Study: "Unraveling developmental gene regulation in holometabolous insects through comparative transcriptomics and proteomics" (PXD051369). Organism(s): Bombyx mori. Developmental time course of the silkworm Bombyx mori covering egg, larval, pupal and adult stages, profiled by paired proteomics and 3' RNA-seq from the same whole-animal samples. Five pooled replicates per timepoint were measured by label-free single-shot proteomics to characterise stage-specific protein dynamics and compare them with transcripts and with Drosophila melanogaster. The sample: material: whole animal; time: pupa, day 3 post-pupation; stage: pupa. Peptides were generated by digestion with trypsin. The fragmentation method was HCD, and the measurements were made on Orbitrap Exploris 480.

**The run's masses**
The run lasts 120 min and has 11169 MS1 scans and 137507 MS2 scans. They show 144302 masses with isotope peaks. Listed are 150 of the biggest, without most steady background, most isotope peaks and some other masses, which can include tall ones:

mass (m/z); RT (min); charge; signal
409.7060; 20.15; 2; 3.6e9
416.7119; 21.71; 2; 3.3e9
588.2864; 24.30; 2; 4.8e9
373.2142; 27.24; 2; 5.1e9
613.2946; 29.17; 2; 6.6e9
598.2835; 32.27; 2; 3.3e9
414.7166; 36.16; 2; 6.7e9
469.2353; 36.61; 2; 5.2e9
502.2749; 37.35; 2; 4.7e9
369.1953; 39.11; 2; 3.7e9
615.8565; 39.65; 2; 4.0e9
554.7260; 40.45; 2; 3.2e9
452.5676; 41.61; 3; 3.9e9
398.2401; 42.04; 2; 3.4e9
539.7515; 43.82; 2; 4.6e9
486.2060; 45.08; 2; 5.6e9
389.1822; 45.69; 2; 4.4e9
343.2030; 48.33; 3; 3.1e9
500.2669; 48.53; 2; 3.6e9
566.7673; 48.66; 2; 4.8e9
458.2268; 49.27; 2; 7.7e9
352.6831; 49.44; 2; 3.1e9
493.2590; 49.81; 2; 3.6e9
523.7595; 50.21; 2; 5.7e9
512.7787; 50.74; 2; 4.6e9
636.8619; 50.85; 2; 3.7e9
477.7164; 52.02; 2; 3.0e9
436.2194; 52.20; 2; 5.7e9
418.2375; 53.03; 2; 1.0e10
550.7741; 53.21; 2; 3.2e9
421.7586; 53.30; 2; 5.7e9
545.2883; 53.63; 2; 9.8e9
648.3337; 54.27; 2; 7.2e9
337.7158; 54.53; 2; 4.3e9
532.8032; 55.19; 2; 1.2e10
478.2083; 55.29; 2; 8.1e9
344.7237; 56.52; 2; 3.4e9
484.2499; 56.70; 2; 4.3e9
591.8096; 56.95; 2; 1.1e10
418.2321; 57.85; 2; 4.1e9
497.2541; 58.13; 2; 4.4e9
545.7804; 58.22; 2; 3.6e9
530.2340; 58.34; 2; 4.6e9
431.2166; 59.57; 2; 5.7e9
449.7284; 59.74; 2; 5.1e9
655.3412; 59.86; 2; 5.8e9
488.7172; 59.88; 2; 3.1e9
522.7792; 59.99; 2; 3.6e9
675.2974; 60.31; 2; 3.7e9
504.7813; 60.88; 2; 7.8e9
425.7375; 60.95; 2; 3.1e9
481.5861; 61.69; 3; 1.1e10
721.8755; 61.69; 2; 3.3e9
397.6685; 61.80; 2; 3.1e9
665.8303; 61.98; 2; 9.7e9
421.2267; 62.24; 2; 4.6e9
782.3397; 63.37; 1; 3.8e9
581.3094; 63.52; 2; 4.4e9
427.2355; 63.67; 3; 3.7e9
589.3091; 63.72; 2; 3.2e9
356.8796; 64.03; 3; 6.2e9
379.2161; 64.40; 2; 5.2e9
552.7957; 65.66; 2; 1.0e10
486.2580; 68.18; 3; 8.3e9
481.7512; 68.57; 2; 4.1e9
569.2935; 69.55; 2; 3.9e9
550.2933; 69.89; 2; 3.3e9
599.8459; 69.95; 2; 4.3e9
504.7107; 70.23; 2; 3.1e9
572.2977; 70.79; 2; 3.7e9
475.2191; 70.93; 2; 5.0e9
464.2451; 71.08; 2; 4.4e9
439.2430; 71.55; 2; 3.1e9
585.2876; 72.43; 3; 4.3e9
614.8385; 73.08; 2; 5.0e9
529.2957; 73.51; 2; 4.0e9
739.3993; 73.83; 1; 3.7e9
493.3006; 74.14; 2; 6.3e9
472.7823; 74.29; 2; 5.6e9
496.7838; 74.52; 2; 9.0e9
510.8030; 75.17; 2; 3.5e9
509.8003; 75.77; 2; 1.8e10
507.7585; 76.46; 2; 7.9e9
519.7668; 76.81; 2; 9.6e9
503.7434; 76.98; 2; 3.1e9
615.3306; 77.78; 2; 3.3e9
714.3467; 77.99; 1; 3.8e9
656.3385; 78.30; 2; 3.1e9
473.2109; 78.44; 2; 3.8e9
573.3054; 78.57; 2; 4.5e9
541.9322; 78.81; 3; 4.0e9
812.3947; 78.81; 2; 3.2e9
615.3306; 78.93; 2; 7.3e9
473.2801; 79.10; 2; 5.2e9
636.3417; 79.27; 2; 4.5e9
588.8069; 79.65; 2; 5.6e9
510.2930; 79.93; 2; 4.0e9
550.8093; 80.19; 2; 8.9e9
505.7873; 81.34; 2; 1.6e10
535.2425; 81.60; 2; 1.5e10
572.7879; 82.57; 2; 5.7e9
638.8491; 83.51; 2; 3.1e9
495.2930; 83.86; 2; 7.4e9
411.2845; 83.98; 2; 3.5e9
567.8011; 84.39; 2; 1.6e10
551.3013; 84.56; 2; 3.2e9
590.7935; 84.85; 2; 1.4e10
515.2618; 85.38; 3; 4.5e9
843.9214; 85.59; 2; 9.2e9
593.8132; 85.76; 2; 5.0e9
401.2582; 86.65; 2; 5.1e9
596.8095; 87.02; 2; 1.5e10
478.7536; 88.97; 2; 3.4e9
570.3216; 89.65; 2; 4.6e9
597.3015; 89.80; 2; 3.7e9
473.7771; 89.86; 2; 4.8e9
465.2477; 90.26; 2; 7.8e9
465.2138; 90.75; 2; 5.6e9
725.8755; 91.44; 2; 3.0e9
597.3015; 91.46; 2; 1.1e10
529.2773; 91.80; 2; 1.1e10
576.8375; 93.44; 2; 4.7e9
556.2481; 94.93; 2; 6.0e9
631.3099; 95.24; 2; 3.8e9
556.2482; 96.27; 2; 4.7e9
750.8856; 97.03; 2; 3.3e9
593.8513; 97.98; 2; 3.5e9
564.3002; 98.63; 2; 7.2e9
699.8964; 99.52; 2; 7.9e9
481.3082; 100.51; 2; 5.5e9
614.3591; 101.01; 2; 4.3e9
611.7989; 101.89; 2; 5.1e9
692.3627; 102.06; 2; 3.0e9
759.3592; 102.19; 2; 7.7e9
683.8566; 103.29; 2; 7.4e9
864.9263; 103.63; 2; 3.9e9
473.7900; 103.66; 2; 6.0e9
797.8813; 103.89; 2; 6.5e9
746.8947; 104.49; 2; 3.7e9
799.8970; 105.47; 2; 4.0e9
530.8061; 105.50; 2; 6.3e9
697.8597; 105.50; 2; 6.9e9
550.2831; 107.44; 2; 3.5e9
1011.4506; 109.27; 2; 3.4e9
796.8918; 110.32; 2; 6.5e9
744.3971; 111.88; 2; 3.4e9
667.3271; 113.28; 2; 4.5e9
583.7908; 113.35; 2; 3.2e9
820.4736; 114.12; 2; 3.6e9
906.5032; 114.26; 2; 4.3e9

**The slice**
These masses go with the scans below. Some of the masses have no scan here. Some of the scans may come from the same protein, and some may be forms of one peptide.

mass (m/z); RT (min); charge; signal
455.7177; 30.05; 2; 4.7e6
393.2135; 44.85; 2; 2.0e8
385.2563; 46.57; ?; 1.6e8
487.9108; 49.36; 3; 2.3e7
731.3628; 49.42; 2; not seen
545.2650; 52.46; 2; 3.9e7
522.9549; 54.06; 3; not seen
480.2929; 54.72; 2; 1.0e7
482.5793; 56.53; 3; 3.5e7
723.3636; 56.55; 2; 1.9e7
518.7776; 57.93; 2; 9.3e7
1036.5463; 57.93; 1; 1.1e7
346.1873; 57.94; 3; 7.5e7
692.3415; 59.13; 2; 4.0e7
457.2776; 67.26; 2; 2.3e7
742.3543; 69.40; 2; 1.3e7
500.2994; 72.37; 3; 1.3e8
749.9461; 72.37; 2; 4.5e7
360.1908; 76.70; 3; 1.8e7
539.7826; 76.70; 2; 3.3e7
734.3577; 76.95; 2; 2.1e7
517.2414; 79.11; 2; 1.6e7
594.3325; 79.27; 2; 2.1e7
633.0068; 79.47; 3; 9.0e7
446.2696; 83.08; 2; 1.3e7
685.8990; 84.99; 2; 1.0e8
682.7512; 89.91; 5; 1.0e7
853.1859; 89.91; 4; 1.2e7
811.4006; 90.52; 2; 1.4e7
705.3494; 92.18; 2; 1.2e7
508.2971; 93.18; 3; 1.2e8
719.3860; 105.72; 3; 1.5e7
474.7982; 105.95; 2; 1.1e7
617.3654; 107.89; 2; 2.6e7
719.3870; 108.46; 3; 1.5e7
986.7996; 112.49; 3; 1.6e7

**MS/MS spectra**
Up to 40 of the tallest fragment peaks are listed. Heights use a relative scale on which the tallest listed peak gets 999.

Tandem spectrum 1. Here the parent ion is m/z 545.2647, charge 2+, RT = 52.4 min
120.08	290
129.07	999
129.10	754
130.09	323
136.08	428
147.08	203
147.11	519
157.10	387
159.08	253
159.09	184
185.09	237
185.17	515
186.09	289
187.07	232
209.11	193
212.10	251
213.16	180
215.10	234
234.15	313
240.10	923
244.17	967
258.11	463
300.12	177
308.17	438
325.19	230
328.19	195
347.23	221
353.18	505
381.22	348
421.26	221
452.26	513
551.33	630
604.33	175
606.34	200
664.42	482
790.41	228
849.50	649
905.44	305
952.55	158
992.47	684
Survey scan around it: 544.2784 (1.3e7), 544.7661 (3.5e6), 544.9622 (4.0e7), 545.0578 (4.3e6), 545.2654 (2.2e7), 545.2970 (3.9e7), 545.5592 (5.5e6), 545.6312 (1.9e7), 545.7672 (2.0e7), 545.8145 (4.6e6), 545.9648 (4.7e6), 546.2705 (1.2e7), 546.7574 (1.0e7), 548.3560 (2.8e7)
Candidates:
1. PSDWEQLSK (confidence 0.99)
Protein: Aspartate aminotransferase (732869, Q1HQC7)
Peak identities:
147.11,y1
234.15,y2
347.23,y3
604.33,y5
790.41,y6
905.44,y7
992.47,y8
185.09,b2
129.10,y1-H2O
130.09,y1-NH3
157.10,a2
159.09,immonium W

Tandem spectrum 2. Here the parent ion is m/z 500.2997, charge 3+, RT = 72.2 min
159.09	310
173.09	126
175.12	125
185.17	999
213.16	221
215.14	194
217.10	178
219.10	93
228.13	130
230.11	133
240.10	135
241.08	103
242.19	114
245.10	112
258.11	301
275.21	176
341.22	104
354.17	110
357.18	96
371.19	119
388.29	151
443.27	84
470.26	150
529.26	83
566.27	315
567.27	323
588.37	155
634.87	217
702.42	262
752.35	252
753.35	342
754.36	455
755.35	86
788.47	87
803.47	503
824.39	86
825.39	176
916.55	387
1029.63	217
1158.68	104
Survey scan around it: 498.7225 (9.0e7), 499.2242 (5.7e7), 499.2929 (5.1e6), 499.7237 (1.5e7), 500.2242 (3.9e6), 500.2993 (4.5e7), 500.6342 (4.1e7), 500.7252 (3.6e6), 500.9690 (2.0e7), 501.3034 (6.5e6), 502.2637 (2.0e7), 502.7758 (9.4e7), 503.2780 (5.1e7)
Candidates:
1. LVQEILTNAELKK (confidence 0.99)
Protein: Aspartate aminotransferase (732869, Q1HQC7)
Peak identities:
275.21,y2
388.29,y3
588.37,y5
702.42,y6
803.47,y7
916.55,y8
1029.63,y9
1158.68,y10
213.16,b2
341.22,b3
470.26,b4
634.87,y11-H2O^2
185.17,a2
215.14,internal LT
228.13,internal VQ
230.11,internal QE-CO
240.10,internal QE-H2O
242.19,internal LK
258.11,internal QE
357.18,internal VQE
371.19,internal QEI

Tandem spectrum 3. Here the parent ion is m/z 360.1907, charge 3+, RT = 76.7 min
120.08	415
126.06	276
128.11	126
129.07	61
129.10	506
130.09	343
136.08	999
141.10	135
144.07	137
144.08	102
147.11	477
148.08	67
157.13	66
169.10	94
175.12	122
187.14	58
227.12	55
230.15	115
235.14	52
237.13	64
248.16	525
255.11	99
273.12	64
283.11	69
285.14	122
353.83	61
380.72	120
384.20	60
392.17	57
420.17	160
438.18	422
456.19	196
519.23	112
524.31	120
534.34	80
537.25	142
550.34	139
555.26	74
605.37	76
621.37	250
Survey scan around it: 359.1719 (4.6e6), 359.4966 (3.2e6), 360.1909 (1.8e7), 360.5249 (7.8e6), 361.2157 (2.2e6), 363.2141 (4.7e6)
Candidates:
1. [Acetyl]-EFHVYLTK (confidence 0.85)
2. another sequence or form (confidence 0.15)
Protein: Aspartate aminotransferase (732869, Q1HQC7)
Peak identities:
147.11,y1
248.16,y2
524.31,y4
380.72,y6^2
456.19,b3
555.26,b4
129.10,y1-H2O
130.09,y1-NH3
230.15,y2-H2O
438.18,b3-H2O
537.25,b4-H2O
144.07,a1
237.13,internal HV
285.14,internal FH
384.20,internal FHV
120.08,immonium F
136.08,immonium Y

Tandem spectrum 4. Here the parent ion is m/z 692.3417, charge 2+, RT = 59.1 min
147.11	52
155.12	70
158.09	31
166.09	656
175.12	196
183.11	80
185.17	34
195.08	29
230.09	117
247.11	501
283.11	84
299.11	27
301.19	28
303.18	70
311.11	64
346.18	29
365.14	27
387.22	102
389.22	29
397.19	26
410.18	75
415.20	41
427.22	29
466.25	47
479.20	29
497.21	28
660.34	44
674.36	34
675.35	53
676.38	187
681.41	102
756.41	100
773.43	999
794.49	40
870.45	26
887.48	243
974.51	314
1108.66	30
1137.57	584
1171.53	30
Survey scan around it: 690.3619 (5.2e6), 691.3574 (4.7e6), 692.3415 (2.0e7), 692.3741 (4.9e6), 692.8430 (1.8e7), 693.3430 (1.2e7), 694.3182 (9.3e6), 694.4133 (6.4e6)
Candidates:
1. VM[Oxidation]YSNPPLYGAR (confidence 0.99)
Protein: Aspartate aminotransferase (732869, Q1HQC7)
Peak identities:
175.12,y1
303.18,y3
676.38,y6
773.43,y7
387.22,y7^2
887.48,y8
974.51,y9
1137.57,y10
247.11,b2
410.18,b3
497.21,b4
158.09,y1-NH3
756.41,y7-NH3
870.45,y8-NH3
183.11,b2-CH4SO
346.18,b3-CH4SO
479.20,b4-H2O
660.34,p-CH4SO^2
283.11,internal M[Oxidation]Y-CO
311.11,internal M[Oxidation]Y
365.14,internal YSN

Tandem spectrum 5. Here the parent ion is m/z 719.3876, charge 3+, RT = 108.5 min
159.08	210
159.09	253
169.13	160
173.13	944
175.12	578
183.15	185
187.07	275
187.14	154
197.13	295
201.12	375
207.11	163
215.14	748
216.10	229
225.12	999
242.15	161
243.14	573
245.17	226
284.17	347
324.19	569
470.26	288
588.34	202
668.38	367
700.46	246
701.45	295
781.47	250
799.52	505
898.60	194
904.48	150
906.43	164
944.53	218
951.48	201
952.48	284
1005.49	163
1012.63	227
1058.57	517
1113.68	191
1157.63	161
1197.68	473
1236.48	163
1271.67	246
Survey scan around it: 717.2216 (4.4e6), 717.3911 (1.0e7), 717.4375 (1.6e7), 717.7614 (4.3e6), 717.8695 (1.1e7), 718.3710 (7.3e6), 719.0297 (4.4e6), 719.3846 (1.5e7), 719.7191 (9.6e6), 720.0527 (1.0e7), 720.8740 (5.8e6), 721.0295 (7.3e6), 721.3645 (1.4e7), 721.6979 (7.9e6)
Candidates:
1. [Acetyl]-ISVAGISSQNVNYIAEAIHK (confidence 0.40)
2. another sequence or form (confidence 0.60)
Protein: Aspartate aminotransferase (732869, Q1HQC7), if the peptide is right
Peak identities:
284.17,y2
668.38,y6
781.47,y7
944.53,y8
1058.57,y9
1157.63,y10
1271.67,y11
243.14,b2
470.26,b5
225.12,b2-H2O
324.19,b3-H2O
215.14,a2
173.13,internal IS-CO
201.12,internal IS
216.10,internal SQ
242.15,internal AGI

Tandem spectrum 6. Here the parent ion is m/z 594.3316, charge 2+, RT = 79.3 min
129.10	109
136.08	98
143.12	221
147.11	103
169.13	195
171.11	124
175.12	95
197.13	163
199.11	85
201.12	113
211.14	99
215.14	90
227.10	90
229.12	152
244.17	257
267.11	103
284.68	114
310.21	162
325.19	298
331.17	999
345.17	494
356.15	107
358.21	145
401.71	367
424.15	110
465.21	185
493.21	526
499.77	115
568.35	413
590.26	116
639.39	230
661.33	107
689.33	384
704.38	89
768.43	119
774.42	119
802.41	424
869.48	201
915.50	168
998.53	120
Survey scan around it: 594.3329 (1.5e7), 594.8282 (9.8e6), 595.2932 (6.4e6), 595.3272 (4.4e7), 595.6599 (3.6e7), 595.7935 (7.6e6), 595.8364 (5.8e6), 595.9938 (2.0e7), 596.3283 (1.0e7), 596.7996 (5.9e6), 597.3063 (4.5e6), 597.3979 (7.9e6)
Candidates:
1. LDAALVELESK (confidence 0.90)
Protein: Letm1 RBD domain-containing protein (A0A8R2AQE0)
Peak identities:
147.11,y1
704.38,y6
229.12,b2
129.10,y1-H2O
201.12,a2

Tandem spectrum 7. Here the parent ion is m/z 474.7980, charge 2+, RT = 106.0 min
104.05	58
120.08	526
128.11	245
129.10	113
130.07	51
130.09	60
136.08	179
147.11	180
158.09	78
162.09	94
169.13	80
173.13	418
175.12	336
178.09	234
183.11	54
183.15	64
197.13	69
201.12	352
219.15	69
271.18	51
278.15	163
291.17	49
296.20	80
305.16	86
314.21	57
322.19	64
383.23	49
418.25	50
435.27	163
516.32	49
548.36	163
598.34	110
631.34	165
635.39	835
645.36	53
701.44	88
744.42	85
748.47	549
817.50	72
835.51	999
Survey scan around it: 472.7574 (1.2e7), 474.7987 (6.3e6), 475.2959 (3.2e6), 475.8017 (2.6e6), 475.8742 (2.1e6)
Candidates:
1. ISISLLFR (confidence 0.99)
Protein: Letm1 RBD domain-containing protein (A0A8R2AQE0)
Peak identities:
175.12,y1
322.19,y2
435.27,y3
548.36,y4
635.39,y5
748.47,y6
835.51,y7
201.12,b2
314.21,b3
158.09,y1-NH3
305.16,y2-NH3
418.25,y3-NH3
817.50,y7-H2O
183.11,b2-H2O
296.20,b3-H2O
383.23,b4-H2O
173.13,a2
120.08,immonium F

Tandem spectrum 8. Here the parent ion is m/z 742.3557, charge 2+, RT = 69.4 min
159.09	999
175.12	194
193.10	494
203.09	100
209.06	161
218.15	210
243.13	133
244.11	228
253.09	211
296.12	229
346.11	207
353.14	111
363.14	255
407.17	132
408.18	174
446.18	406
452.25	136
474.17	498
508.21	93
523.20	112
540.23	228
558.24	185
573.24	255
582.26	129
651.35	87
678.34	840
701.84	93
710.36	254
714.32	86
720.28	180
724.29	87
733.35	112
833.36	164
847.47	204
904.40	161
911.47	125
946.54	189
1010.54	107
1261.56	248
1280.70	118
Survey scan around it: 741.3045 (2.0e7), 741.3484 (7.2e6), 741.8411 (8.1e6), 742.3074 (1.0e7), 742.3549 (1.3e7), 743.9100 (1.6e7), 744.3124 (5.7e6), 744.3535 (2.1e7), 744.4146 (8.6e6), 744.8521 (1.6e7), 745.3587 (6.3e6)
Candidates:
1. EGHQVM[Oxidation]LAQSFAK with a sodium ion in place of a proton (+21.982 Da); the site is not settled (confidence 0.90)
Protein: Aspartate aminotransferase (732869, Q1HQC7)
Peak identities:
218.15,y2
452.25,y4
651.35,y6
911.47,y8
1010.54,y9
209.06,b2
346.11,b3
474.17,b4
573.24,b5
720.28,b6
833.36,b7
904.40,b8
847.47,y8-CH4SO
946.54,y9-CH4SO
408.18,b7-H2O^2
508.21,b9-NH3^2
710.36,p-CH4SO^2
733.35,p-H2O^2

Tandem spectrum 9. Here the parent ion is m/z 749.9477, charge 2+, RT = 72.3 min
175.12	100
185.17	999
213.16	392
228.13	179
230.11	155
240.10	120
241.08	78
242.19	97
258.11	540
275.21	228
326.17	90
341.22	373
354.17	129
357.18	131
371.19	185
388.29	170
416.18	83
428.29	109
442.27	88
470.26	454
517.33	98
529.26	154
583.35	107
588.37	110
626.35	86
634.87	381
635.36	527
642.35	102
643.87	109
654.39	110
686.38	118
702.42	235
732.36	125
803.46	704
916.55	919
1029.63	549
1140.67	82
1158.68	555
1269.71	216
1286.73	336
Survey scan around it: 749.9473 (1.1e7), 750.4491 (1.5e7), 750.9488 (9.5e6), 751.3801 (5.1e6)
Same neutral mass as scan 2, at another charge and at about the same time. Recurring here: that scan's y2, y3, y5, y6, y7, y8, y9 and y10.
Candidates:
1. LVQEILTNAELKK (confidence 0.99)
Protein: Aspartate aminotransferase (732869, Q1HQC7)
Peak identities:
275.21,y2
388.29,y3
517.33,y4
588.37,y5
702.42,y6
803.46,y7
916.55,y8
1029.63,y9
1158.68,y10
1286.73,y11
643.87,y11^2
213.16,b2
341.22,b3
470.26,b4
583.35,b5
1140.67,y10-H2O
1269.71,y11-NH3
634.87,y11-H2O^2
635.36,y11-NH3^2
185.17,a2
442.27,a4
228.13,internal VQ
230.11,internal QE-CO
240.10,internal QE-H2O
242.19,internal LK
258.11,internal QE
357.18,internal VQE
371.19,internal QEI
416.18,internal TNAE

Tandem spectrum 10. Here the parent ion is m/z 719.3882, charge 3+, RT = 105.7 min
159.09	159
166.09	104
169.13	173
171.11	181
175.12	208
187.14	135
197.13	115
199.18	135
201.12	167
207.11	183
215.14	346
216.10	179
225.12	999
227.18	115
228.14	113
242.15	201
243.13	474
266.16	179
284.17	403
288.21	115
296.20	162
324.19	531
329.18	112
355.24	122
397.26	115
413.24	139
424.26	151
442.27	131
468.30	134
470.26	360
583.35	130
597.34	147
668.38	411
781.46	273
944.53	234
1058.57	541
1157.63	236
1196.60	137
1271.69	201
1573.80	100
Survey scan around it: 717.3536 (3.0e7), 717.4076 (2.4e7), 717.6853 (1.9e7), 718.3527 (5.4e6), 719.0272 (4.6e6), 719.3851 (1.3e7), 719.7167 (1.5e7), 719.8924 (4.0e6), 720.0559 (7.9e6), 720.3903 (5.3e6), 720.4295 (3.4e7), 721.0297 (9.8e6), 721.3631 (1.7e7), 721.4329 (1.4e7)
Candidates:
1. [Acetyl]-ISVAGISSQNVNYIAEAIHK (confidence 0.90)
Protein: Aspartate aminotransferase (732869, Q1HQC7)
Peak identities:
284.17,y2
397.26,y3
468.30,y4
597.34,y5
668.38,y6
781.46,y7
944.53,y8
1058.57,y9
1157.63,y10
1271.69,y11
1573.80,y14
243.13,b2
413.24,b4
470.26,b5
583.35,b6
266.16,y2-H2O
225.12,b2-H2O
324.19,b3-H2O
215.14,a2
442.27,a5
171.11,internal VA
201.12,internal IS
216.10,internal SQ
228.14,internal VAG
242.15,internal AGI
329.18,internal AGIS

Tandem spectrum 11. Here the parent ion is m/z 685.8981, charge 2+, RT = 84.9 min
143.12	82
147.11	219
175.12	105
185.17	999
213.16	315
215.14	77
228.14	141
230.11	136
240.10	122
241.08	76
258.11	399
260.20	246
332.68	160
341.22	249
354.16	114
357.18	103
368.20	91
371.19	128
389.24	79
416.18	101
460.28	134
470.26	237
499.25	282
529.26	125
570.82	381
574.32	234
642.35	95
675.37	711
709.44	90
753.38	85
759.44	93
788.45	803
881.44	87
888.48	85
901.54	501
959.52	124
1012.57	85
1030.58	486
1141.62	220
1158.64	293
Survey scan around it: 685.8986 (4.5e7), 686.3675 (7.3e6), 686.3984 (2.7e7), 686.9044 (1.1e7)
Compared with scan 2, the neutral mass is about 128.10 Da lighter. The peaks in common include that scan's b2, b3 and b4. Shifted by that mass: that scan's y2 to 147.11 (y1 here), y3 to 260.20 (y2 here), y5 to 460.28 (y4 here), y6 to 574.32 (y5 here), y7 to 675.37 (y6 here).
Candidates:
1. LVQEILTNAELK (confidence 0.99)
Protein: Aspartate aminotransferase (732869, Q1HQC7)
Peak identities:
147.11,y1
260.20,y2
389.24,y3
460.28,y4
574.32,y5
675.37,y6
788.45,y7
901.54,y8
1030.58,y9
1158.64,y10
213.16,b2
341.22,b3
470.26,b4
1012.57,y9-H2O
1141.62,y10-NH3
570.82,y10-H2O^2
185.17,a2
215.14,internal LT
228.14,internal VQ
230.11,internal QE-CO
240.10,internal QE-H2O
258.11,internal QE
357.18,internal VQE
416.18,internal TNAE

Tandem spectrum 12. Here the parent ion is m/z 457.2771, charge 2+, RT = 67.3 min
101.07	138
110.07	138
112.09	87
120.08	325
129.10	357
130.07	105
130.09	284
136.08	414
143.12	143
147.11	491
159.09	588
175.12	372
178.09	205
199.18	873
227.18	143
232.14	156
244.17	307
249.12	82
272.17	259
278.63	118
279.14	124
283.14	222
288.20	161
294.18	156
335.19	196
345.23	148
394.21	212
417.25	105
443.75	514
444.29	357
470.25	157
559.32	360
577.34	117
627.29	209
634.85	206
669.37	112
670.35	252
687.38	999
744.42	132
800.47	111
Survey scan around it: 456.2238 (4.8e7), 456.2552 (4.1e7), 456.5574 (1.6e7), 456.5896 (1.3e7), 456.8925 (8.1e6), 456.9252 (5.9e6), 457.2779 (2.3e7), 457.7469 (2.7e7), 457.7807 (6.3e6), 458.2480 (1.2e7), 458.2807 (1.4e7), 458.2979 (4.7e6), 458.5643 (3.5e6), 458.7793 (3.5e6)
Candidates:
1. LIQDVLGR (confidence 0.99)
Protein: Letm1 RBD domain-containing protein (A0A8R2AQE0)
Peak identities:
175.12,y1
232.14,y2
345.23,y3
444.29,y4
559.32,y5
687.38,y6
800.47,y7
227.18,b2
669.37,y6-H2O
670.35,y6-NH3
335.19,y6-H2O^2
199.18,a2
101.07,immonium Q
112.09,immonium R-NH3

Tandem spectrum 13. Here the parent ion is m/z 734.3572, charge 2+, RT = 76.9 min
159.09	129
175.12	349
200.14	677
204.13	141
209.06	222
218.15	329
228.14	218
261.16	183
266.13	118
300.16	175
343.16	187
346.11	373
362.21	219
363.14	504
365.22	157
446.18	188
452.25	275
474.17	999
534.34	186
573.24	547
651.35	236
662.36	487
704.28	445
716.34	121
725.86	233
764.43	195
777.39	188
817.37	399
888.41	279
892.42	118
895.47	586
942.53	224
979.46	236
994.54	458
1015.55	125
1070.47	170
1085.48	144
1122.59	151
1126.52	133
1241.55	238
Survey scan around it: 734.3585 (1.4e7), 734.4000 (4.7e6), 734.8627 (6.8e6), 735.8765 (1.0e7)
Relative to scan 8, this peptide measures about 16.00 Da lighter. The peaks in common include that scan's b2, b3, b4, b5, y2, y4 and y6. Moved by the same mass: that scan's b6 to 704.28, b7 to 817.37, b8 to 888.41, y8 to 895.47, y9 to 994.54.
Candidates:
1. EGHQVMLAQSFAK and a sodium ion in place of a proton (+21.982 Da), position not fixed by the fragments (confidence 0.85)
2. another sequence or form (confidence 0.15)
Protein: Aspartate aminotransferase (732869, Q1HQC7)
Peak identities:
218.15,y2
365.22,y3
452.25,y4
651.35,y6
764.43,y7
895.47,y8
994.54,y9
1122.59,y10
209.06,b2
346.11,b3
474.17,b4
573.24,b5
704.28,b6
817.37,b7
888.41,b8
200.14,y2-H2O
1085.48,b10-H2O
446.18,a4
228.14,internal QV
266.13,internal HQ

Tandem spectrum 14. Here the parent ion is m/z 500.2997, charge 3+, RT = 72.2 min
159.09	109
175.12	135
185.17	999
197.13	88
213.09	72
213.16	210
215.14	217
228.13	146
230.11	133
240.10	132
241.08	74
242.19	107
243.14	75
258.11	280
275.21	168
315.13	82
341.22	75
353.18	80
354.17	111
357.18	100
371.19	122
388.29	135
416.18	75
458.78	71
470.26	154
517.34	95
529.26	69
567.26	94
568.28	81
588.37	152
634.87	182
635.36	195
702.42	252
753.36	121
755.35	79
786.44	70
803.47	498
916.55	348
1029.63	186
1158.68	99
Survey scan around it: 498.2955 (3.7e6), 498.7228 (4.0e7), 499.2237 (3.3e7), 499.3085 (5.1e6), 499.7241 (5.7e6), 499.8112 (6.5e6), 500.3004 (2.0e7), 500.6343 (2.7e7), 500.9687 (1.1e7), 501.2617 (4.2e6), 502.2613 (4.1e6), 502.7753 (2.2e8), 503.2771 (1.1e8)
The same precursor as scan 2 and at about the same time. The peaks in common include that scan's y2, y3, y5, y6, y7, y8, y9 and y10.
Candidates:
1. LVQEILTNAELKK (confidence 0.99)
Protein: Aspartate aminotransferase (732869, Q1HQC7)
Peak identities:
275.21,y2
388.29,y3
517.34,y4
588.37,y5
702.42,y6
803.47,y7
916.55,y8
458.78,y8^2
1029.63,y9
1158.68,y10
213.16,b2
341.22,b3
470.26,b4
786.44,y7-NH3
634.87,y11-H2O^2
635.36,y11-NH3^2
185.17,a2
197.13,internal LT-H2O
215.14,internal LT
228.13,internal VQ
230.11,internal QE-CO
240.10,internal QE-H2O
242.19,internal LK
243.14,internal EI
258.11,internal QE
315.13,internal NAE
353.18,internal QEI-H2O
357.18,internal VQE
371.19,internal QEI
416.18,internal TNAE

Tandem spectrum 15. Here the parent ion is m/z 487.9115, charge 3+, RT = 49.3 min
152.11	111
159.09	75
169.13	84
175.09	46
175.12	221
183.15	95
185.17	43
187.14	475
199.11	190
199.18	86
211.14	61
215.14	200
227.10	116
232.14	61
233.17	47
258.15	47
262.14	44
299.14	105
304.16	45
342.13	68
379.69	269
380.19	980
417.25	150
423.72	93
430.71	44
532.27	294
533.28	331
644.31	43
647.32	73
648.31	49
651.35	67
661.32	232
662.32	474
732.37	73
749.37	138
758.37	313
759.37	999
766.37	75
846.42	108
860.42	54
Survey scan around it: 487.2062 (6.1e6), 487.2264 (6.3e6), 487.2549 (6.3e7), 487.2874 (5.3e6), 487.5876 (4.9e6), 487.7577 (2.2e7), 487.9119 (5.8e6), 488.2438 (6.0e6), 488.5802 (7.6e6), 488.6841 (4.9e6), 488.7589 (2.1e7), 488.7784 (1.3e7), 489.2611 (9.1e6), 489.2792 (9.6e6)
Candidates:
1. EGHQVM[Oxidation]LAQSFAK (confidence 0.60)
2. another sequence or form (confidence 0.40)
Protein: Aspartate aminotransferase (732869, Q1HQC7), if the peptide is right
Peak identities:
651.35,y6
Likely interfering peptide: LTPEDIER/2 at m/z 486.75, with y1 175.12, b2 215.14, y2 304.16, y3 417.25, y4 532.27, y5 661.32, y6 758.37

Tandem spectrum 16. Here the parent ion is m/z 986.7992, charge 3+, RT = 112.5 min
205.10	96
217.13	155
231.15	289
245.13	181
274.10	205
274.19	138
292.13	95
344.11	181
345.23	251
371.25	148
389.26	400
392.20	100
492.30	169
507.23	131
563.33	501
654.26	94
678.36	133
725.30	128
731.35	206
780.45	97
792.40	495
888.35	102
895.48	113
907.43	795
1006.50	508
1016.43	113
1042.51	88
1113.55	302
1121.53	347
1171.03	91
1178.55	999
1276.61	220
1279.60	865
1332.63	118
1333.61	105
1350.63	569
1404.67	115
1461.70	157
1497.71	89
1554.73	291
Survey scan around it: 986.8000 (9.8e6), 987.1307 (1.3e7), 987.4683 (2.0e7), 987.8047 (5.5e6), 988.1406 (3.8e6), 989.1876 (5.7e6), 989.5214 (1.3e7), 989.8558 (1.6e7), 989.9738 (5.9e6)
Candidates:
1. KLFPFFDM[Oxidation]AYQGFATGDVDNDAFAVR (confidence 0.99)
Protein: Aspartate aminotransferase (732869, Q1HQC7)
Peak identities:
274.19,y2
345.23,y3
492.30,y4
563.33,y5
678.36,y6
792.40,y7
907.43,y8
1006.50,y9
1121.53,y10
1178.55,y11
1279.60,y12
1350.63,y13
1497.71,y14
1554.73,y15
389.26,b3
780.45,b6
895.48,b7
1042.51,b8
1113.55,b9
1276.61,b10
1404.67,b11
1461.70,b12
731.35,b12^2
1332.63,y13-H2O
1333.61,y13-NH3
371.25,b3-H2O
205.10,internal GF
217.13,internal FP-CO
245.13,internal FP
274.10,internal TGD
292.13,internal YQ
392.20,internal FPF
654.26,internal PFFDM[Oxidation]
725.30,internal PFFDM[Oxidation]A

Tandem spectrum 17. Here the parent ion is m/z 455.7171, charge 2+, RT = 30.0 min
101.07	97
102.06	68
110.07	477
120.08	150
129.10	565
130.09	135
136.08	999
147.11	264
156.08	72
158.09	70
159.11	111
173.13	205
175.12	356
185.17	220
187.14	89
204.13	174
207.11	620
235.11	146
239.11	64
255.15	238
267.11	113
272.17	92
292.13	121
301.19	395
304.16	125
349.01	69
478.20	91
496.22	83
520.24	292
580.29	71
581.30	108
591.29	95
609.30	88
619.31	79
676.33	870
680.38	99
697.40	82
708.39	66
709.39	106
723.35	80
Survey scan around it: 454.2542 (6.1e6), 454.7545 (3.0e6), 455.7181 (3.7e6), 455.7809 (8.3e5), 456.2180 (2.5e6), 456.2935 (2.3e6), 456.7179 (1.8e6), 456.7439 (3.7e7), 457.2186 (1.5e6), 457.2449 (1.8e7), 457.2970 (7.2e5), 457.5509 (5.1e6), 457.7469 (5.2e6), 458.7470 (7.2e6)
Candidates:
1. AYGVSEER (confidence 0.99)
Protein: Letm1 RBD domain-containing protein (A0A8R2AQE0)
Peak identities:
175.12,y1
304.16,y2
520.24,y4
619.31,y5
676.33,y6
235.11,b2
292.13,b3
158.09,y1-NH3
207.11,a2
102.06,immonium E
136.08,immonium Y

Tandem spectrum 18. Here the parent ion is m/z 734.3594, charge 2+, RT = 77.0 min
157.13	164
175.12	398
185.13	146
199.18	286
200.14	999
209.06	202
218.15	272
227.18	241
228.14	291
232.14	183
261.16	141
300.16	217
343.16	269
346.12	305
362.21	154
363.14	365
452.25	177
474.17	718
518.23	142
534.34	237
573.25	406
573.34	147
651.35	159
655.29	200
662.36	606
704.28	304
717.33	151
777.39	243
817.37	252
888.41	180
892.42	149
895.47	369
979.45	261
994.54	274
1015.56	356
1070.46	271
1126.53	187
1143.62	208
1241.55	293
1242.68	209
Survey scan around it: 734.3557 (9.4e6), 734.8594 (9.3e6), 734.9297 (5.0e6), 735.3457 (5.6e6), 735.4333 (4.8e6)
The same precursor as scan 13 and at about the same time. The peaks in common include scan 13's b6, b7, b8, y2, y4, y6, y8 and y9.
Candidates:
1. EGHQVMLAQSFAK and a sodium ion in place of a proton (+21.982 Da), position not fixed by the fragments (confidence 0.90)
Protein: Aspartate aminotransferase (732869, Q1HQC7)
Peak identities:
218.15,y2
452.25,y4
651.35,y6
895.47,y8
994.54,y9
209.06,b2
346.12,b3
474.17,b4
573.25,b5
704.28,b6
817.37,b7
888.41,b8
200.14,y2-H2O

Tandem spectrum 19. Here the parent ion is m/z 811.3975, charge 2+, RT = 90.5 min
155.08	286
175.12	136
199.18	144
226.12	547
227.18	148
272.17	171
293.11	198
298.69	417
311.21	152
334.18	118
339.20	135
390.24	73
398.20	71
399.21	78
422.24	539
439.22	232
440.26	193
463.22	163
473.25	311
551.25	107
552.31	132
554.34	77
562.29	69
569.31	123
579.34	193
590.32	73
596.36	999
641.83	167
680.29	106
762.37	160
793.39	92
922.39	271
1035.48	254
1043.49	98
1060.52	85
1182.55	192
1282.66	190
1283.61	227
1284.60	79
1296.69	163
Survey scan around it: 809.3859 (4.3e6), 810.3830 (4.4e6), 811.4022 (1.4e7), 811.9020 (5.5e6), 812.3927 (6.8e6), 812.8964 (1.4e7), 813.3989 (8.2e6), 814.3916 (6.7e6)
Candidates:
1. [Delta:H(2)C(2)]-AGALTFLC[Carbamidomethyl]GDEATAAK (confidence 0.90)
Protein: Aspartate aminotransferase (732869, Q1HQC7)
Peak identities:
390.24,y4
590.32,y6
762.37,y8
922.39,y9
1035.48,y10
1182.55,y11
155.08,b2
226.12,b3
339.20,b4
440.26,b5
422.24,b5-H2O
569.31,b6-H2O
311.21,a4

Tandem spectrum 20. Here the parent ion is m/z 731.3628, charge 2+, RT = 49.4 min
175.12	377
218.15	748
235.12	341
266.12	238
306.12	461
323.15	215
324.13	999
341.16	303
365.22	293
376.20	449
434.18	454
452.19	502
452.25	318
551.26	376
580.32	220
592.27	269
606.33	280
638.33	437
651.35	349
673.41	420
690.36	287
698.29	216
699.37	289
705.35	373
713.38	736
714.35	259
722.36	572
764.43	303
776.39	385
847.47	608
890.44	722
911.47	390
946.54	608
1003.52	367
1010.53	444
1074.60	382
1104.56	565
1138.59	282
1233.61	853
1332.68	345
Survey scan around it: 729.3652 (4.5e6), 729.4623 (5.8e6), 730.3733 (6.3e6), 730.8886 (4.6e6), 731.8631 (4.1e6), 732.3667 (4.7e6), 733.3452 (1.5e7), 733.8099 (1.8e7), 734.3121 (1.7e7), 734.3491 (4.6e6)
Relative to scan 8, this peptide measures about 21.99 Da lighter. Shared peaks include that scan's y2, y4, y6, y8 and y9. Moved by the same mass: scan 8's b3 to 324.13, b4 to 452.19, b5 to 551.26, b6 to 698.29.
Candidates:
1. EGHQVM[Oxidation]LAQSFAK (confidence 0.99)
Protein: Aspartate aminotransferase (732869, Q1HQC7)
Peak identities:
218.15,y2
365.22,y3
452.25,y4
580.32,y5
651.35,y6
764.43,y7
911.47,y8
1010.53,y9
1138.59,y10
638.33,y11^2
1332.68,y12
324.13,b3
452.19,b4
551.26,b5
698.29,b6
847.47,y8-CH4SO
946.54,y9-CH4SO
1074.60,y10-CH4SO
606.33,y11-CH4SO^2
306.12,b3-H2O
434.18,b4-H2O
722.36,p-H2O^2
266.12,internal HQ
323.15,internal GHQ

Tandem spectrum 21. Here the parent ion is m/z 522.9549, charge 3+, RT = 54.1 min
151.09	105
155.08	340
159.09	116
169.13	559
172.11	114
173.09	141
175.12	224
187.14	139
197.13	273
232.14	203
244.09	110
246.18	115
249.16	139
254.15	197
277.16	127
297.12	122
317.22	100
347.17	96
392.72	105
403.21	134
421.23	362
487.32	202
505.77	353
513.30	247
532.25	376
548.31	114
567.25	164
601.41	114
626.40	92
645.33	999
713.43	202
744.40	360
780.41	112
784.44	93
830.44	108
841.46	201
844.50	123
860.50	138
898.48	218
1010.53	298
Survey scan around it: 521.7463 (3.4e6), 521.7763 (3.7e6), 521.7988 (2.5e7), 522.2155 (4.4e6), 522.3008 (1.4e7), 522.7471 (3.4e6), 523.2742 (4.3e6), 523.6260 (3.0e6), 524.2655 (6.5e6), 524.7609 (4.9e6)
Candidates:
1. ATISALPEHVATQTK (confidence 0.90)
Protein: Letm1 RBD domain-containing protein (A0A8R2AQE0)
Peak identities:
548.31,y5
784.44,y7
392.72,y7^2
1010.53,y9
505.77,y9^2
173.09,b2
155.08,b2-H2O

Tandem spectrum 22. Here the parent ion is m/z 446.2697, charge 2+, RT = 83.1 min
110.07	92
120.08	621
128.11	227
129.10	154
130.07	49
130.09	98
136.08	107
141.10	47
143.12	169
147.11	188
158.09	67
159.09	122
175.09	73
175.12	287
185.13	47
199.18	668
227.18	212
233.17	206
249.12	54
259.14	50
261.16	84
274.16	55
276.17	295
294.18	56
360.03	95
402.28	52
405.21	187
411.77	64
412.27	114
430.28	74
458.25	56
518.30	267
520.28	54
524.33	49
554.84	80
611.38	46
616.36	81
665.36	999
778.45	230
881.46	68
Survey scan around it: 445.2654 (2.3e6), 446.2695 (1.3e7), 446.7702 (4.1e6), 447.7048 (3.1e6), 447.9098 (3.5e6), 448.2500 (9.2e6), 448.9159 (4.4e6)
Candidates:
1. LLFIETR (confidence 0.99)
Protein: Letm1 RBD domain-containing protein (A0A8R2AQE0)
Peak identities:
175.12,y1
276.17,y2
405.21,y3
518.30,y4
665.36,y5
778.45,y6
227.18,b2
158.09,y1-NH3
259.14,y2-NH3
199.18,a2
233.17,internal LF-CO
261.16,internal LF
120.08,immonium F

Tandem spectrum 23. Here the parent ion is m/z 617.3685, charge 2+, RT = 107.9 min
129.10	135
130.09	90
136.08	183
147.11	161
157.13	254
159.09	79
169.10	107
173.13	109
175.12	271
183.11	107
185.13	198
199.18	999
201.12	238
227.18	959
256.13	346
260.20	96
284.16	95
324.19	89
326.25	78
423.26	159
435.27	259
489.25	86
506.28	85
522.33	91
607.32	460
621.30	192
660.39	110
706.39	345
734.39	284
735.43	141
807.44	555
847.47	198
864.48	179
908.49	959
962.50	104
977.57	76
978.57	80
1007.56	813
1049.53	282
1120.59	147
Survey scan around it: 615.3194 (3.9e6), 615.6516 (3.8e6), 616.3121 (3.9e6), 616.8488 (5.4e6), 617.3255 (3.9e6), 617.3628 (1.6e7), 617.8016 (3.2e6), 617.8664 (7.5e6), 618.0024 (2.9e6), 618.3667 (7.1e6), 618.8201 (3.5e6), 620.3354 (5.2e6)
Candidates:
1. LLVTTVGDLFR (confidence 0.90)
Protein: Letm1 RBD domain-containing protein (A0A8R2AQE0)
Peak identities:
175.12,y1
435.27,y3
607.32,y5
706.39,y6
807.44,y7
908.49,y8
1007.56,y9
227.18,b2
326.25,b3
199.18,a2
173.13,internal VT-CO
183.11,internal VT-H2O
201.12,internal VT

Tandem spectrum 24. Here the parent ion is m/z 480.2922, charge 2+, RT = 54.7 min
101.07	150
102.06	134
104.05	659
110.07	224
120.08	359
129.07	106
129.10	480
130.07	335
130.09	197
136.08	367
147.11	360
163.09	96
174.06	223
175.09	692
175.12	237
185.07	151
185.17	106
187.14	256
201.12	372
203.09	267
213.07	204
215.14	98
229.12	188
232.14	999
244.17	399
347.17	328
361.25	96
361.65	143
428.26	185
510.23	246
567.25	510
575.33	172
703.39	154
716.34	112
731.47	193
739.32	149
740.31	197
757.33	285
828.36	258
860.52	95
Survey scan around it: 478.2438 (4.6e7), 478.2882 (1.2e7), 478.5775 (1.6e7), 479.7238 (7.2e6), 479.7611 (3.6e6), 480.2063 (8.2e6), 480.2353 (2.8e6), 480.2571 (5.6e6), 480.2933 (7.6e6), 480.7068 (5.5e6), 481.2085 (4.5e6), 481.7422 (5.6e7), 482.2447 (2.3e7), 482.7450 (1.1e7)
Candidates:
1. VEATVVTIK (confidence 0.90)
Protein: Letm1 RBD domain-containing protein (A0A8R2AQE0)
Peak identities:
147.11,y1
361.25,y3
731.47,y7
860.52,y8
229.12,b2
129.10,y1-H2O
130.09,y1-NH3
201.12,a2
102.06,immonium E

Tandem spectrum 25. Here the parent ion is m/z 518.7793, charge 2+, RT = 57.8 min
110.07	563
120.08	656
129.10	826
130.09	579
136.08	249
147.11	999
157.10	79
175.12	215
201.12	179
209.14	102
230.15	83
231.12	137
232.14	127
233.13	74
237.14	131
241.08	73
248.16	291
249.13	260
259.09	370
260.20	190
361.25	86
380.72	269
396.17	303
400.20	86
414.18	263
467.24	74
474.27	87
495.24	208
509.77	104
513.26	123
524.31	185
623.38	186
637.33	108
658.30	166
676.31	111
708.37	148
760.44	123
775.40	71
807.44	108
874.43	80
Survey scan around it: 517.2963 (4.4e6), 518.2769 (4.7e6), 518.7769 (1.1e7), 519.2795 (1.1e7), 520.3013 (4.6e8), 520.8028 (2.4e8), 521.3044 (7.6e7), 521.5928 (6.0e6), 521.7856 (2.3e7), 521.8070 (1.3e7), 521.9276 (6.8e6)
Compared with scan 3, this peptide measures about 42.01 Da lighter. Recurring here: scan 3's y1, y2, y4 and y6^2. Moved by the same mass: that scan's b3 to 414.18.
Candidates:
1. EFHVYLTK (confidence 0.99)
Protein: Aspartate aminotransferase (732869, Q1HQC7)
Peak identities:
147.11,y1
248.16,y2
361.25,y3
524.31,y4
623.38,y5
760.44,y6
380.72,y6^2
414.18,b3
676.31,b5
129.10,y1-H2O
130.09,y1-NH3
230.15,y2-H2O
396.17,b3-H2O
495.24,b4-H2O
658.30,b5-H2O
249.13,a2
509.77,p-H2O^2
209.14,internal HV-CO
237.14,internal HV
400.20,internal HVY
110.07,immonium H
120.08,immonium F
136.08,immonium Y
Likely interfering peptide: EVVAYGLER/2 at m/z 518.28, with y1 175.12, y4 474.27, y5 637.33, y6 708.37, y7 807.44

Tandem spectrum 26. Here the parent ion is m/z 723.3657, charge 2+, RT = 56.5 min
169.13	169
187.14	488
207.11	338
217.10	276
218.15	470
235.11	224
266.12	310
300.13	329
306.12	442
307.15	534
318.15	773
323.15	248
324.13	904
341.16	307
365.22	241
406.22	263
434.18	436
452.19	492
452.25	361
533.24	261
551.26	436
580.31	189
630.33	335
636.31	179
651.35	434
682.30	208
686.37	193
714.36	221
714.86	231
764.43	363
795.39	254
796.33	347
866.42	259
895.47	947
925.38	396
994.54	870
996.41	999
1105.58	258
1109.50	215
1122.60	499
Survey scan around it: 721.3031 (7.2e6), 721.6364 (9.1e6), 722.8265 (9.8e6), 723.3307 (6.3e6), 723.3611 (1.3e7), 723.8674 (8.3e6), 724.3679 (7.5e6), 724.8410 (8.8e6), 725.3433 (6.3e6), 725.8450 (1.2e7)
Relative to scan 20, this peptide measures about 15.99 Da lighter. The peaks in common include that scan's b4, b5, y2, y3, y4, y5, y6 and y7. Shifted by that mass, divided by the ion's charge: scan 20's b6 to 682.30, y8 to 895.47, y9 to 994.54, y10 to 1122.60, y11^2 to 630.33.
Candidates:
1. EGHQVMLAQSFAK (confidence 0.99)
Protein: Aspartate aminotransferase (732869, Q1HQC7)
Peak identities:
218.15,y2
365.22,y3
452.25,y4
580.31,y5
651.35,y6
764.43,y7
895.47,y8
994.54,y9
1122.60,y10
630.33,y11^2
324.13,b3
452.19,b4
551.26,b5
682.30,b6
795.39,b7
866.42,b8
1105.58,y10-NH3
306.12,b3-H2O
434.18,b4-H2O
533.24,b5-H2O
714.36,p-H2O^2
266.12,internal HQ
323.15,internal GHQ
714.86,p-H2O^2 13C
Likely interfering peptide: FSTIAEC[Carbamidomethyl]TEVC[Carbamidomethyl]K/2 at m/z 722.83, with b2 235.11, y2 307.15, y5 636.31, y6 796.33, y7 925.38, y8 996.41, y9 1109.50

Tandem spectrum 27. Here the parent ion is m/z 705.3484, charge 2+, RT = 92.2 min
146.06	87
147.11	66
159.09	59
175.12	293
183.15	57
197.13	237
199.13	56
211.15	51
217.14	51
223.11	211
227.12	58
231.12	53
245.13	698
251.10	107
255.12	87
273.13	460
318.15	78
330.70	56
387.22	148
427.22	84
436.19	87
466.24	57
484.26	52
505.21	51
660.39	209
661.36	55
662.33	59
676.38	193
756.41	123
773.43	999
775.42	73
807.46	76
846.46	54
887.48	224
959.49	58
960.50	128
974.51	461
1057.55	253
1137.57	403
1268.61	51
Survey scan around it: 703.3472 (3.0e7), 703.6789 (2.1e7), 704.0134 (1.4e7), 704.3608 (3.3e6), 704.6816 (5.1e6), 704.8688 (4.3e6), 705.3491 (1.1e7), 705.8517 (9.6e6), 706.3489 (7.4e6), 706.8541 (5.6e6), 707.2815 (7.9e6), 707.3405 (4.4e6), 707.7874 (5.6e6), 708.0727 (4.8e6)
Against scan 4, the neutral mass is about 26.01 Da heavier. Shared peaks include that scan's y1, y6, y7, y7^2, y8, y9 and y10. Moved by the same mass: scan 4's b2 to 273.13, b3 to 436.19.
Candidates:
1. [Acetyl]-VMYSNPPLYGAR (confidence 0.80)
2. another sequence or form (confidence 0.20)
Protein: Aspartate aminotransferase (732869, Q1HQC7), if the peptide is right
Peak identities:
175.12,y1
466.24,y4
676.38,y6
773.43,y7
387.22,y7^2
887.48,y8
974.51,y9
1137.57,y10
1268.61,y11
273.13,b2
436.19,b3
756.41,y7-NH3
255.12,b2-H2O
505.21,b4-H2O
245.13,a2
183.15,internal PL-CO
211.15,internal PL
223.11,internal YS-CO
251.10,internal YS

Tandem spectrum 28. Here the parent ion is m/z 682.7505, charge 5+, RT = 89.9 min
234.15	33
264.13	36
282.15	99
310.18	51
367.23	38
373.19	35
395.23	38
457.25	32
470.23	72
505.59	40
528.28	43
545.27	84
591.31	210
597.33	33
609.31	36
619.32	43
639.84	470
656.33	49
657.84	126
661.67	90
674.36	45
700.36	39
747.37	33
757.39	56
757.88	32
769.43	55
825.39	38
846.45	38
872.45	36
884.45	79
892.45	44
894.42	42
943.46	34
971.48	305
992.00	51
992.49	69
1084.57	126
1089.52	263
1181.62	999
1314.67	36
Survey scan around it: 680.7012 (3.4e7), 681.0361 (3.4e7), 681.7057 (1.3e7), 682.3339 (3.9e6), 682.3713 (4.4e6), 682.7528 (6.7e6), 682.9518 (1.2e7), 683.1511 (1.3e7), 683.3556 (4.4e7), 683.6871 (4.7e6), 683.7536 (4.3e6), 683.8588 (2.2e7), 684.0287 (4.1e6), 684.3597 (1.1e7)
Candidates:
1. IPEGSIILLHAC[Carbamidomethyl]AHNPTGVDPKPSDWEQLSK (confidence 0.90)
Protein: Aspartate aminotransferase (732869, Q1HQC7)
Peak identities:
234.15,y2
1089.52,y9
545.27,y9^2
609.31,y10^2
1314.67,y11
657.84,y11^2
892.45,y16^2
825.39,y22^3
597.33,b6
Likely interfering peptide: SPPISDLQAFYK/2 at m/z 683.36, with b3 282.15, y2 310.18, b4 395.23, y4 528.28, y6 769.43, y7 884.45, y8 971.48, y9 1084.57, y10 1181.62

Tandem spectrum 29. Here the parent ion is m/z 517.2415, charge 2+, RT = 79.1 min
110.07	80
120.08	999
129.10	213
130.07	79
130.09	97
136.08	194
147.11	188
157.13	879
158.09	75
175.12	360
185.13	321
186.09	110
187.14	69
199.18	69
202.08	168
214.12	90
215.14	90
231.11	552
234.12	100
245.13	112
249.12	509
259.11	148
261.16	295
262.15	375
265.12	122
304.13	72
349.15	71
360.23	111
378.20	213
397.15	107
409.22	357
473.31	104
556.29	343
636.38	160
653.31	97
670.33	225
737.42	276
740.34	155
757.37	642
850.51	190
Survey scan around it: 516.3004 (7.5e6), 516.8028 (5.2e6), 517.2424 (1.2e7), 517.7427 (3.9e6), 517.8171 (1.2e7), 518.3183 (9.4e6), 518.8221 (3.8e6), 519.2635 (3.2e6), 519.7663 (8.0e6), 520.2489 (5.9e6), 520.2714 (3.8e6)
Candidates:
1. EFSNFFSR (confidence 0.99)
Protein: Letm1 RBD domain-containing protein (A0A8R2AQE0)
Peak identities:
175.12,y1
262.15,y2
409.22,y3
556.29,y4
670.33,y5
757.37,y6
158.09,y1-NH3
245.13,y2-NH3
653.31,y5-NH3
740.34,y6-NH3
259.11,b2-H2O
249.12,a2
202.08,internal SN
120.08,immonium F
Likely interfering peptide: AIITYLVNK/2 at m/z 517.82, with y1 147.11, b2 185.13, y2 261.16, y3 360.23, y4 473.31, y5 636.38, y6 737.42, y7 850.51

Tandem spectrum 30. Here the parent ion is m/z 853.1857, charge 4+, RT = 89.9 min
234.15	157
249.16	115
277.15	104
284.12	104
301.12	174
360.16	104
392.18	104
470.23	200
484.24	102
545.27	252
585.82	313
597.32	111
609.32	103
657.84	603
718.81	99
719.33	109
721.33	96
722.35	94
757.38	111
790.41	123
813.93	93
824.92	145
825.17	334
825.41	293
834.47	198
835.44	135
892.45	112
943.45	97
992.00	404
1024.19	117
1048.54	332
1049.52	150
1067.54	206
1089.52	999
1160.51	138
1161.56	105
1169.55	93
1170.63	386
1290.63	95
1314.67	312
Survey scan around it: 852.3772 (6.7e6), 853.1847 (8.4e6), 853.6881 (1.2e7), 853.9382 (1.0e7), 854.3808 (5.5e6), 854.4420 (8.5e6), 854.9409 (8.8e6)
The same neutral mass as scan 28, in a different charge state and at about the same time. Shared peaks include that scan's b6, y2, y9, y9^2, y11, y11^2 and y16^2.
Candidates:
1. IPEGSIILLHAC[Carbamidomethyl]AHNPTGVDPKPSDWEQLSK (confidence 0.90)
Protein: Aspartate aminotransferase (732869, Q1HQC7)
Peak identities:
234.15,y2
790.41,y6
1089.52,y9
545.27,y9^2
1314.67,y11
657.84,y11^2
892.45,y16^2
1024.19,y28^3
824.92,y30^4
484.24,b5
597.32,b6
813.93,b15^2
1048.54,b20^2
284.12,internal PEG
470.23,internal PTGVD
825.17,y30^4 13C
825.41,y30^4 13C2

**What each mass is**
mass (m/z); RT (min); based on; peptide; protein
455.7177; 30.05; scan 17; AYGVSEER; Letm1 RBD domain-containing protein (A0A8R2AQE0)
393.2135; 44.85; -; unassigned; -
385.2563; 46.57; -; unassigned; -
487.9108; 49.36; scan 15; EGHQVM[Oxidation]LAQSFAK (uncertain); Aspartate aminotransferase (Q1HQC7), if the peptide is right
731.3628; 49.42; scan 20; EGHQVM[Oxidation]LAQSFAK; Aspartate aminotransferase (Q1HQC7)
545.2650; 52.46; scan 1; PSDWEQLSK; Aspartate aminotransferase (Q1HQC7)
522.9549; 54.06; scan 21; ATISALPEHVATQTK; Letm1 RBD domain-containing protein (A0A8R2AQE0)
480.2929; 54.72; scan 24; VEATVVTIK; Letm1 RBD domain-containing protein (A0A8R2AQE0)
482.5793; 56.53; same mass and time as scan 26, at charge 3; EGHQVMLAQSFAK; Aspartate aminotransferase (Q1HQC7)
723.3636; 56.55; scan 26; EGHQVMLAQSFAK; Aspartate aminotransferase (Q1HQC7)
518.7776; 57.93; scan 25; EFHVYLTK; Aspartate aminotransferase (Q1HQC7)
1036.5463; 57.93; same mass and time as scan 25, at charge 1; EFHVYLTK; Aspartate aminotransferase (Q1HQC7)
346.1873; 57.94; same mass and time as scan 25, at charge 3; EFHVYLTK; Aspartate aminotransferase (Q1HQC7)
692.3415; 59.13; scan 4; VM[Oxidation]YSNPPLYGAR; Aspartate aminotransferase (Q1HQC7)
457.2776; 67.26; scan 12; LIQDVLGR; Letm1 RBD domain-containing protein (A0A8R2AQE0)
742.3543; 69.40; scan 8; EGHQVM[Oxidation]LAQSFAK with a sodium ion in place of a proton (+21.982 Da) (unlocalised); Aspartate aminotransferase (Q1HQC7)
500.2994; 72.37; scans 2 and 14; LVQEILTNAELKK; Aspartate aminotransferase (Q1HQC7)
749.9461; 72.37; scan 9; LVQEILTNAELKK; Aspartate aminotransferase (Q1HQC7)
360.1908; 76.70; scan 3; [Acetyl]-EFHVYLTK; Aspartate aminotransferase (Q1HQC7)
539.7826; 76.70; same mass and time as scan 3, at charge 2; [Acetyl]-EFHVYLTK; Aspartate aminotransferase (Q1HQC7)
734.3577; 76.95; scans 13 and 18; EGHQVMLAQSFAK + a sodium ion in place of a proton (+21.982 Da) (site open); Aspartate aminotransferase (Q1HQC7)
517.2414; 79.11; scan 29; EFSNFFSR; Letm1 RBD domain-containing protein (A0A8R2AQE0)
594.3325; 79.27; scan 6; LDAALVELESK; Letm1 RBD domain-containing protein (A0A8R2AQE0)
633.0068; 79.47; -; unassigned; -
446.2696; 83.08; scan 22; LLFIETR; Letm1 RBD domain-containing protein (A0A8R2AQE0)
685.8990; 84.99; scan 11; LVQEILTNAELK; Aspartate aminotransferase (Q1HQC7)
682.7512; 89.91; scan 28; IPEGSIILLHAC[Carbamidomethyl]AHNPTGVDPKPSDWEQLSK; Aspartate aminotransferase (Q1HQC7)
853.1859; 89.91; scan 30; IPEGSIILLHAC[Carbamidomethyl]AHNPTGVDPKPSDWEQLSK; Aspartate aminotransferase (Q1HQC7)
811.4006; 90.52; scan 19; [Delta:H(2)C(2)]-AGALTFLC[Carbamidomethyl]GDEATAAK; Aspartate aminotransferase (Q1HQC7)
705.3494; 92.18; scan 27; [Acetyl]-VMYSNPPLYGAR (uncertain); Aspartate aminotransferase (Q1HQC7), if the peptide is right
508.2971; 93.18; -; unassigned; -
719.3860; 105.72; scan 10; [Acetyl]-ISVAGISSQNVNYIAEAIHK; Aspartate aminotransferase (Q1HQC7)
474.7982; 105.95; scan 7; ISISLLFR; Letm1 RBD domain-containing protein (A0A8R2AQE0)
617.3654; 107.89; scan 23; LLVTTVGDLFR; Letm1 RBD domain-containing protein (A0A8R2AQE0)
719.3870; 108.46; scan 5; [Acetyl]-ISVAGISSQNVNYIAEAIHK (only a guess); Aspartate aminotransferase (Q1HQC7), if the peptide is right
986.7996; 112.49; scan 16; KLFPFFDM[Oxidation]AYQGFATGDVDNDAFAVR; Aspartate aminotransferase (Q1HQC7)

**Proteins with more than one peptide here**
- Scans 1, 2, 3, 4, 8, 9, 10, 11, 13, 14, 16, 18, 19, 20, 25, 26, 28 and 30: 10 peptides of Aspartate aminotransferase (732869, Q1HQC7). These scans cover residues 202-232, 238-263, 268-280, 289-304, 315-339, 398-405 and 409-428 of its 431 residues. Scans 5, 15 and 27 may belong here too.
- Scans 6, 7, 12, 17, 21, 22, 23, 24 and 29: 9 peptides of Letm1 RBD domain-containing protein (A0A8R2AQE0). These scans cover residues 86-94, 130-144, 158-168, 245-252, 346-353, 395-409, 574-584 and 630-637 of its 759 residues.